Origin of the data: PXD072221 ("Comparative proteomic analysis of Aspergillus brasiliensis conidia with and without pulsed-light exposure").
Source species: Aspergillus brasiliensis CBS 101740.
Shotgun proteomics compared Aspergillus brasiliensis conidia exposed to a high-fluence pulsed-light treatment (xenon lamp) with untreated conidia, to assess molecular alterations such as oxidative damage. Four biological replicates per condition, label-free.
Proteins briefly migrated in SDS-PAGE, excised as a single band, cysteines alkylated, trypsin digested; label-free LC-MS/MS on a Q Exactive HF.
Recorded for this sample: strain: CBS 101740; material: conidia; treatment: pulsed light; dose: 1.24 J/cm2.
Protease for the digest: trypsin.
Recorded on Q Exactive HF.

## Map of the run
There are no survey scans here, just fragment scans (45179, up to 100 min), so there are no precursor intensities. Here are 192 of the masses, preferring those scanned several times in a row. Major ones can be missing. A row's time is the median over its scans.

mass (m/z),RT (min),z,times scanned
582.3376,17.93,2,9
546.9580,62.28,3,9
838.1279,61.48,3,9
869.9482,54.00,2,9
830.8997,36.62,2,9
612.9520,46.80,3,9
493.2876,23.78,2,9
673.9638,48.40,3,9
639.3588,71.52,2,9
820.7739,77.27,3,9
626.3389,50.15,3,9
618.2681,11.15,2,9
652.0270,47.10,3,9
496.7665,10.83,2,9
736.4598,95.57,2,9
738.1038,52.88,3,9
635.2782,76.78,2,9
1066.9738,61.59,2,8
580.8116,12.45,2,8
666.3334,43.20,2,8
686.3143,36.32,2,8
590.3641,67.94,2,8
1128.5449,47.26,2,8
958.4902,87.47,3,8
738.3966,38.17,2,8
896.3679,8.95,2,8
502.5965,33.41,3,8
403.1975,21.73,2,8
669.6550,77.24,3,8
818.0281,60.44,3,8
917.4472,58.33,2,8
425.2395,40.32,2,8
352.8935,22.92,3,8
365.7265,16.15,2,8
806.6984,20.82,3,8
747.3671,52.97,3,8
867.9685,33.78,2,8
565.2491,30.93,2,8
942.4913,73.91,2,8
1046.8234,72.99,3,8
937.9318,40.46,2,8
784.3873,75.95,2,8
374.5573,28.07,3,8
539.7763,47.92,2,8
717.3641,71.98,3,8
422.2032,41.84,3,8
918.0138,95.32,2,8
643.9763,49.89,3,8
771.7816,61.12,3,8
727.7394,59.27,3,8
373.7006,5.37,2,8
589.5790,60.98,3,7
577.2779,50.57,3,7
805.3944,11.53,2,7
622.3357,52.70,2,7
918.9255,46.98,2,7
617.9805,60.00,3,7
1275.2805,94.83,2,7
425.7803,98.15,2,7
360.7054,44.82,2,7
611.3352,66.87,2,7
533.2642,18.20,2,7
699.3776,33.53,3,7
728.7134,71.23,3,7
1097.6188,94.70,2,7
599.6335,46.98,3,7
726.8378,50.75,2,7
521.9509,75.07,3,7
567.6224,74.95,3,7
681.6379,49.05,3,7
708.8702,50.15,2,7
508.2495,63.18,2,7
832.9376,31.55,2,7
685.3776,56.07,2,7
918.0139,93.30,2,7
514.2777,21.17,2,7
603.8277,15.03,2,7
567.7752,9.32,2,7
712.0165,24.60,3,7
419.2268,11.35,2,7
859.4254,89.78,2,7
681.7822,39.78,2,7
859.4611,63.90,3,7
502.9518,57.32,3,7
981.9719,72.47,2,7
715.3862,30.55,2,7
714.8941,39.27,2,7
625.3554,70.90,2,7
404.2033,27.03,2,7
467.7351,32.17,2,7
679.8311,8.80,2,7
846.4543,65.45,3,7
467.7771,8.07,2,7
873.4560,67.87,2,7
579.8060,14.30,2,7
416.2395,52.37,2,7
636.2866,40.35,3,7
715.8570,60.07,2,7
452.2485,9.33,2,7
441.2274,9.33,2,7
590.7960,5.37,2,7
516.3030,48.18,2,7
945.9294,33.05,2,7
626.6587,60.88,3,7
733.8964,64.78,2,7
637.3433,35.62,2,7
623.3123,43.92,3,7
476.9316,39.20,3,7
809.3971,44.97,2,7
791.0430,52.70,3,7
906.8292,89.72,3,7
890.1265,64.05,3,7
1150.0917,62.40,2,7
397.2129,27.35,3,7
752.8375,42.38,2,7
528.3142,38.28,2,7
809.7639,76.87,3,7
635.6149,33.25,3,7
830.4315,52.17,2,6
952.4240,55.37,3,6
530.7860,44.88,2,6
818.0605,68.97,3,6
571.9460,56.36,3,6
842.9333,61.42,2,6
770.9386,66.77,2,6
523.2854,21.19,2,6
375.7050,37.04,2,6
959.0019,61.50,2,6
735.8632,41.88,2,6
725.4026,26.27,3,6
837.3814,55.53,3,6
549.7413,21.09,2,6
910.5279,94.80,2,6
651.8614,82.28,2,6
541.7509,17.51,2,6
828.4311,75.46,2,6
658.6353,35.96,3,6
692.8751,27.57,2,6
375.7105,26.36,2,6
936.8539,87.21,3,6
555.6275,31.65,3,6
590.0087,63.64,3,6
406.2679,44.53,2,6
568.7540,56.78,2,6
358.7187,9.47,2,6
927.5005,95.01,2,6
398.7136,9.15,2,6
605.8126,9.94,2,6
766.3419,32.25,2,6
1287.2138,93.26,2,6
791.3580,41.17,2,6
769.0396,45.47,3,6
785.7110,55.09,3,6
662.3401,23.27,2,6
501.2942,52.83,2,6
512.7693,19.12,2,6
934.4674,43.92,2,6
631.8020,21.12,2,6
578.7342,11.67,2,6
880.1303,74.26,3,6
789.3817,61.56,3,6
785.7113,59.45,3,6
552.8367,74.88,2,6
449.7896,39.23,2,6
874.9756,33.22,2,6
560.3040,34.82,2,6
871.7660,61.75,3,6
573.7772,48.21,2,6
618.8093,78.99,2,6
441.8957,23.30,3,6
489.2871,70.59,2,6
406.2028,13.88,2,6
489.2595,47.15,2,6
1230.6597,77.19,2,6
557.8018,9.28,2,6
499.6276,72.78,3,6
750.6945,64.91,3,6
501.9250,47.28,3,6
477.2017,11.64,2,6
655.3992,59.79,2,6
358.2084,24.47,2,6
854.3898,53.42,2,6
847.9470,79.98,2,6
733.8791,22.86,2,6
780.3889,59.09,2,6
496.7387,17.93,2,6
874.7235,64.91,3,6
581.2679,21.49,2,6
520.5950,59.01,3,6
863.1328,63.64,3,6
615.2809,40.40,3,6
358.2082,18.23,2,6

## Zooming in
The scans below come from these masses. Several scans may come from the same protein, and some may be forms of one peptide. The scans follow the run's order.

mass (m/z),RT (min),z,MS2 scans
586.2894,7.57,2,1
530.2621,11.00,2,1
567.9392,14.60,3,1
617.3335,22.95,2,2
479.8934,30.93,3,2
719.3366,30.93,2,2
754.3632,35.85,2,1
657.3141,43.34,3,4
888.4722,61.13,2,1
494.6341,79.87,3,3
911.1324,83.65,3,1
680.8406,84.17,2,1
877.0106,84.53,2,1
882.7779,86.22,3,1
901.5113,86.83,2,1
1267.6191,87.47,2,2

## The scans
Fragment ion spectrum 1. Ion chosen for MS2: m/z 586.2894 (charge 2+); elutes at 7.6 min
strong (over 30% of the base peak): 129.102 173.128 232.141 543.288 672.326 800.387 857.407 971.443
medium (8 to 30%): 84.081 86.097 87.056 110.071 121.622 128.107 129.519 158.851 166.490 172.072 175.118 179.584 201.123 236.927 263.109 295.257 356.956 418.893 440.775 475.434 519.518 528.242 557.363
What each peak is: 175.118: y1; 232.141: y2; 543.288: y5; 672.326: y6; 800.387: y8; 857.407: y9; 971.443: y10; 201.123: b2; 528.242: y11-NH3++; 173.128: a2; 172.072: internal-NG; 87.056: imm N
Likeliest peptide: VTNGGAEPVDGR
Estimated probability: 0.99

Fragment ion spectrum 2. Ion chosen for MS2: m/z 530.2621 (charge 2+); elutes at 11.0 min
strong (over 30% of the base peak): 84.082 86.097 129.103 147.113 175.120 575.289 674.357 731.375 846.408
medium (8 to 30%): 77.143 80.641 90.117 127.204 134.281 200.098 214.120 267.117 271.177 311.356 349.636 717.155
What each peak is: 175.120: y1; 575.289: y6; 674.357: y7; 731.375: y8; 846.408: y9; 214.120: b3
Likeliest peptide: GGVDGVTNGGAR
Estimated probability: 0.90

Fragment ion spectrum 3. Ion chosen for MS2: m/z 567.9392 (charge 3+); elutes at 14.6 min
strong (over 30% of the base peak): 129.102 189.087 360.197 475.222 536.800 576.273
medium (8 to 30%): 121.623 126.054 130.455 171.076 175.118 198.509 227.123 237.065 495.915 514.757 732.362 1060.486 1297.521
What each peak is: 175.118: y1; 360.197: y4; 475.222: y5; 576.273: y6; 732.362: y8; 1060.486: y12; 495.915: y16+++; 189.087: a2
Likeliest peptide: ESPAEKGGVDGVTN(+0.98)GGAR
Estimated probability: 0.90

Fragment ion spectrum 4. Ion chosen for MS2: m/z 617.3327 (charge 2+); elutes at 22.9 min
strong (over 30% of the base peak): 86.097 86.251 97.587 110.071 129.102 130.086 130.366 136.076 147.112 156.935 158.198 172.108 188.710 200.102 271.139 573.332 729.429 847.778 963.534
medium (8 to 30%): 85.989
What each peak is: 147.112: y1; 573.332: y6; 729.429: y8; 963.534: y10; 200.102: b2; 271.139: b3; 129.102: y1-H2O; 130.086: y1-NH3; 172.108: a2; 136.076: imm Y
Likeliest peptide: QAAAYGVGVAAQK
Estimated probability: 0.90

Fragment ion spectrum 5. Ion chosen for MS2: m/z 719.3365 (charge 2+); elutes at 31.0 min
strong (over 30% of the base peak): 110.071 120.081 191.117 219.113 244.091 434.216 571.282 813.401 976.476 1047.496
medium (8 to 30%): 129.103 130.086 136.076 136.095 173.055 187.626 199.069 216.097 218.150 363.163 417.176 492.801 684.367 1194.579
What each peak is: 218.150: y2; 434.216: y4; 571.282: y5; 684.367: y6; 813.401: y7; 976.476: y8; 1047.496: y9; 1194.579: y10; 173.055: b2; 244.091: b3; 129.103: y1-H2O; 130.086: y1-NH3; 216.097: a3; 191.117: internal-AF-CO; 219.113: internal-AF; 110.071: imm H; 120.081: imm F; 136.076: imm Y
Likeliest peptide: GDAFAYEIHSEAK
Estimated probability: 0.99

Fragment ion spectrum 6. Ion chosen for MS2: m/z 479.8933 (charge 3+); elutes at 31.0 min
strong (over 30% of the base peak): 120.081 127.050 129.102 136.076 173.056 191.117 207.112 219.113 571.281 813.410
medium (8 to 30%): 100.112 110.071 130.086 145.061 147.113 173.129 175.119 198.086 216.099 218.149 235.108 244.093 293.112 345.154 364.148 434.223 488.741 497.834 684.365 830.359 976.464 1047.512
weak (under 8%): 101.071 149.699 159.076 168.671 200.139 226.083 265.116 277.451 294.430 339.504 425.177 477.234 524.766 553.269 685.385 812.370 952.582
Same neutral mass as scan 5, at another charge and at about the same time. Shared peaks include scan 5's b3, y2, y4, y5, y6, y7, y8 and y9.
What each peak is: 147.113: y1; 218.149: y2; 434.223: y4; 571.281: y5; 684.365: y6; 813.410: y7; 976.464: y8; 488.741: y8++; 1047.512: y9; 173.056: b2; 244.093: b3; 129.102: y1-H2O; 130.086: y1-NH3; 200.139: y2-H2O; 553.269: y5-H2O; 226.083: b3-H2O; 145.061: a2; 216.099: a3; 191.117: internal-AF-CO; 207.112: internal-AY-CO; 219.113: internal-AF; 235.108: internal-AY; 265.116: internal-YE-CO; 293.112: internal-YE; 364.148: internal-AYE; 425.177: internal-HSEA; 477.234: internal-AYEI; 110.071: imm H; 120.081: imm F; 136.076: imm Y
Likeliest peptide: GDAFAYEIHSEAK
Estimated probability: 0.99

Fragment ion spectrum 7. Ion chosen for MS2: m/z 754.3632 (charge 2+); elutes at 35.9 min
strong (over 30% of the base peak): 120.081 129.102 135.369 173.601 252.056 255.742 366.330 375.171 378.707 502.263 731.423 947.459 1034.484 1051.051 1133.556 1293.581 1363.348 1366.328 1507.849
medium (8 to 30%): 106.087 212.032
What each peak is: 502.263: y4; 947.459: y8; 1034.484: y9; 1133.556: y10; 1293.581: y11; 375.171: b3
Likeliest peptide: TIC(+57.02)VSPYGQPTER
Estimated probability: 0.90

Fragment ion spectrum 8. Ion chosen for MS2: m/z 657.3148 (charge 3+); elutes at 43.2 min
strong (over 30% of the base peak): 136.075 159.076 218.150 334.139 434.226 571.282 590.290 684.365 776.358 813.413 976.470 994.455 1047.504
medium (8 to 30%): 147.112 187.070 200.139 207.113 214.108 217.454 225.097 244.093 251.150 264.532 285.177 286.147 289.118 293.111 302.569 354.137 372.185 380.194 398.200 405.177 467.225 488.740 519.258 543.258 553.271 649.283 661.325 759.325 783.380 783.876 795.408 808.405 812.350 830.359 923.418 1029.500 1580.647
Compared with scan 5, the neutral mass is about 532.26 Da heavier. The peaks in common include that scan's y2, y4, y5, y6, y7, y8 and y9. Shifted by that mass: scan 5's b3 to 776.358 (b8 here).
What each peak is: 147.112: y1; 218.150: y2; 434.226: y4; 571.282: y5; 286.147: y5++; 684.365: y6; 813.413: y7; 976.470: y8; 488.740: y8++; 1047.504: y9; 783.380: y14++; 187.070: b2; 334.139: b3; 405.177: b4; 590.290: b6; 776.358: b8; 923.418: b9; 994.455: b10; 200.139: y2-H2O; 553.271: y5-H2O; 795.408: y7-H2O; 398.200: y7-H2O++; 1029.500: y9-H2O; 759.325: b8-NH3; 159.076: a2; 225.097: internal-HS; 244.093: internal-GDA; 251.150: internal-IH; 293.111: internal-YE; 354.137: internal-HSE; 372.185: internal-AKGD; 380.194: internal-EIH; 467.225: internal-EIHS; 543.258: internal-YEIH; 136.075: imm Y; 783.876: y14++ iso1
Likeliest peptide: DAFAKGDAFAYEIHSEAK
Estimated probability: 0.98

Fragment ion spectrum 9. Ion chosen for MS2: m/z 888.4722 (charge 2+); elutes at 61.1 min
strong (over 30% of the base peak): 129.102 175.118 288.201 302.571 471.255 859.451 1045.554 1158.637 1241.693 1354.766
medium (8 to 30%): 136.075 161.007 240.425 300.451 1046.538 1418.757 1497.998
What each peak is: 175.118: y1; 288.201: y2; 859.451: y8; 1045.554: y10; 1158.637: y11; 1418.757: y13; 471.255: b4; 1354.766: y13-CH4SO
Likeliest peptide: DNKIM(+15.99)ISVSGIQADLR
Estimated probability: 0.90

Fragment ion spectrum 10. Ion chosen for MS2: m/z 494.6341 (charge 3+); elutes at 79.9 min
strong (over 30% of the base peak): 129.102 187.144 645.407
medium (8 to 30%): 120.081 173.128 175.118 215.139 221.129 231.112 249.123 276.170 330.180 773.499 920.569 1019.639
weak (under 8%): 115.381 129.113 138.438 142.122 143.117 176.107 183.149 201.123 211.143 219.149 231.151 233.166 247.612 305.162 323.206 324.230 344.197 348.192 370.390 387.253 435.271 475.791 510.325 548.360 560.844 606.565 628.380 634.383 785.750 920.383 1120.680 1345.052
What each peak is: 175.118: y1; 435.271: y3; 548.360: y4; 645.407: y5; 323.206: y5++; 773.499: y6; 387.253: y6++; 920.569: y7; 1019.639: y8; 510.325: y8++; 1120.680: y9; 560.844: y9++; 634.383: y10++; 215.139: b2; 305.162: y2-NH3; 628.380: y5-NH3; 344.197: b3-H2O; 187.144: a2; 173.128: internal-TV-CO; 183.149: internal-PL-CO; 201.123: internal-TV; 211.143: internal-PL; 221.129: internal-FT-CO; 231.112: internal-FT-H2O; 249.123: internal-FT; 276.170: internal-FK; 324.230: internal-PLL; 330.180: internal-FTV-H2O; 348.192: internal-FTV; 120.081: imm F; 129.113: imm R
Likeliest peptide: TLFTVFKPLLFR
Estimated probability: 0.99

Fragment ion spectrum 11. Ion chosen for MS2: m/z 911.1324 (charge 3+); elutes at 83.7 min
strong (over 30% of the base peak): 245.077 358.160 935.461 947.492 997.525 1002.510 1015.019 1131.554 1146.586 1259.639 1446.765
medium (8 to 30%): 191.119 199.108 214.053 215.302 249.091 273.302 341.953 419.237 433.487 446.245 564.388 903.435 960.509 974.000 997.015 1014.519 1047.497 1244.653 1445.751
What each peak is: 960.509: y8; 1146.586: y10; 1259.639: y11; 1445.751: y13; 947.492: y17++; 997.015: y18++; 249.091: b2; 997.525: y18++ iso1; 1446.765: y13 iso1
Likeliest peptide: TM(+15.99)FNNLVTFSISVIADKDLSDQVR picked at isotope +2
Estimated probability: 0.75
Also possible: TM(+15.99)FN(+0.98)NLVTFSISVIADKDLSDQVR picked at isotope +1 (confidence 0.10); TM(+15.99)FNN(+0.98)LVTFSISVIADKDLSDQVR picked at isotope +1 (confidence 0.05)

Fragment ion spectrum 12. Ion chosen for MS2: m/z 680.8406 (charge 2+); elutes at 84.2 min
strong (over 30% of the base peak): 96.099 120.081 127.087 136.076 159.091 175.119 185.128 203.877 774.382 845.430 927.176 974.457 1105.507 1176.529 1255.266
What each peak is: 175.119: y1; 774.382: y6; 845.430: y7; 974.457: y8; 1105.507: y9; 1176.529: y10; 185.128: b2; 120.081: imm F
Likeliest peptide: IAAMEAFASFFR
Estimated probability: 0.99

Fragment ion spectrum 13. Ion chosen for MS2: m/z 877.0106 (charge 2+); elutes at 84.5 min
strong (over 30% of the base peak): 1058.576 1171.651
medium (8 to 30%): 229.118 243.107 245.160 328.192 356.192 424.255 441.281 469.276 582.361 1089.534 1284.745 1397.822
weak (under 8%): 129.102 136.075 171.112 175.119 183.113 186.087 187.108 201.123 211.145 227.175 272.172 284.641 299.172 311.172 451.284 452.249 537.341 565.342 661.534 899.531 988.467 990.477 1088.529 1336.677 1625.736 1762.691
What each peak is: 175.119: y1; 272.172: y2; 1058.576: y9; 1171.651: y10; 1284.745: y11; 1397.822: y12; 171.112: b2; 356.192: b4; 469.276: b5; 582.361: b6; 452.249: b5-NH3; 441.281: a5; 186.087: internal-GQ; 211.145: internal-LP; 227.175: internal-II; 243.107: internal-GGQ; 299.172: internal-GQI
Likeliest peptide: LGGQIILPATFAWIPR
Estimated probability: 0.90

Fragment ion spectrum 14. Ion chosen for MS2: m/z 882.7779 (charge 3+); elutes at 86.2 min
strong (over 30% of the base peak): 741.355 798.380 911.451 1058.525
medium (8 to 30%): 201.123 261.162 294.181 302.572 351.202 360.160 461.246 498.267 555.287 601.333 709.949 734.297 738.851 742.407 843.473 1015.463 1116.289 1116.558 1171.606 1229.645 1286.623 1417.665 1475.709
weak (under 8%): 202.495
What each peak is: 294.181: y2; 351.202: y3; 498.267: y4; 555.287: y5; 741.355: y7; 798.380: y8; 911.451: y9; 1058.525: y10; 1171.606: y11; 1286.623: y12; 1417.665: y13; 461.246: b4; 742.407: b7; 843.473: b8; 1116.558: b11; 1229.645: b12; 1475.709: b14
Likeliest peptide: KQGFPAITDTGIMDIFLGGEGFGFK
Estimated probability: 0.99

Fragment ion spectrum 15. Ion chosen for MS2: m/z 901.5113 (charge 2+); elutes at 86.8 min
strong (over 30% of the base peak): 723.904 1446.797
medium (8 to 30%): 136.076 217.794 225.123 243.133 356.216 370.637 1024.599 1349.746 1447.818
What each peak is: 1349.746: y12; 1446.797: y13; 723.904: y13++; 243.133: b2; 356.216: b3; 225.123: b2-H2O
Likeliest peptide: (+42.01)-SLLPPEVHSALSQLLR
Estimated probability: 0.90

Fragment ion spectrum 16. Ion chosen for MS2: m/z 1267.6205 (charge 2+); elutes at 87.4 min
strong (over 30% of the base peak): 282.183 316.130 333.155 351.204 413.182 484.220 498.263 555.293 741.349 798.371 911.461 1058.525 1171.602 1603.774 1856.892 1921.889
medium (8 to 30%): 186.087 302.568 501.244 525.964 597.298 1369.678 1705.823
Compared with scan 14, this peptide measures about 112.09 Da lighter. Recurring here: that scan's y3, y4, y5, y7, y8, y9, y10 and y11.
What each peak is: 351.204: y3; 498.263: y4; 555.293: y5; 741.349: y7; 798.371: y8; 911.461: y9; 1058.525: y10; 1171.602: y11; 1603.774: y15; 186.087: b2; 333.155: b3; 501.244: b5; 1369.678: y13-CH4SO; 1856.892: y18-CH4SO; 316.130: b3-NH3; 413.182: b4-NH3; 484.220: b5-NH3; 597.298: b6-NH3
Likeliest peptide: QGFPAITDTGIM(+15.99)DIFLGGEGFGFK
Estimated probability: 0.99

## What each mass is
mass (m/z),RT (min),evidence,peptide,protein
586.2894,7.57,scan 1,VTNGGAEPVDGR,Uncharacterized protein (A0A1L9USW0)
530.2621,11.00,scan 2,GGVDGVTNGGAR,Uncharacterized protein (A0A1L9USW0)
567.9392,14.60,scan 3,ESPAEKGGVDGVTN(+0.98)GGAR,Uncharacterized protein (A0A1L9USW0)
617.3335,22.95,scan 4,QAAAYGVGVAAQK,Importin N-terminal domain-containing protein (A0A1L9UGB0)
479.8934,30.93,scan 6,GDAFAYEIHSEAK,Uncharacterized protein (A0A1L9USW0)
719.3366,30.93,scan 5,GDAFAYEIHSEAK,Uncharacterized protein (A0A1L9USW0)
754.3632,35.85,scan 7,TIC(+57.02)VSPYGQPTER,Enoyl reductase (ER) domain-containing protein (A0A1L9UKG5)
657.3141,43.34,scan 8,DAFAKGDAFAYEIHSEAK,Uncharacterized protein (A0A1L9USW0)
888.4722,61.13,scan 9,DNKIM(+15.99)ISVSGIQADLR,Uncharacterized protein (A0A1L9USW0)
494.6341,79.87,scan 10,TLFTVFKPLLFR,Uncharacterized protein (A0A1L9USW0)
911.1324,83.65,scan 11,TM(+15.99)FNNLVTFSISVIADKDLSDQVR picked at isotope +2 (uncertain),Importin N-terminal domain-containing protein (A0A1L9UGB0)
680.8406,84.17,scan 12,IAAMEAFASFFR,Importin N-terminal domain-containing protein (A0A1L9UGB0)
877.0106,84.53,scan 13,LGGQIILPATFAWIPR,Importin N-terminal domain-containing protein (A0A1L9UGB0)
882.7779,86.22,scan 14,KQGFPAITDTGIMDIFLGGEGFGFK,Uncharacterized protein (A0A1L9USW0)
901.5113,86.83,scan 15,(+42.01)-SLLPPEVHSALSQLLR,Importin N-terminal domain-containing protein (A0A1L9UGB0)
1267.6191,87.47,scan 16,QGFPAITDTGIM(+15.99)DIFLGGEGFGFK,Uncharacterized protein (A0A1L9USW0)

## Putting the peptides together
- Scans 1, 2, 3, 5, 6, 8, 9, 10, 14 and 16: 9 peptides of Uncharacterized protein (ASPBRDRAFT_119451, A0A1L9USW0). These scans cover residues 551-566, 575-599, 637-648, 664-681, 790-807 and 834-845 of its 909 residues.
- Scans 4, 11, 12, 13 and 15: 5 peptides of Importin N-terminal domain-containing protein (ASPBRDRAFT_56481, A0A1L9UGB0). These scans cover residues 2-17, 197-208, 261-284, 362-377 and 927-939 of its 1095 residues.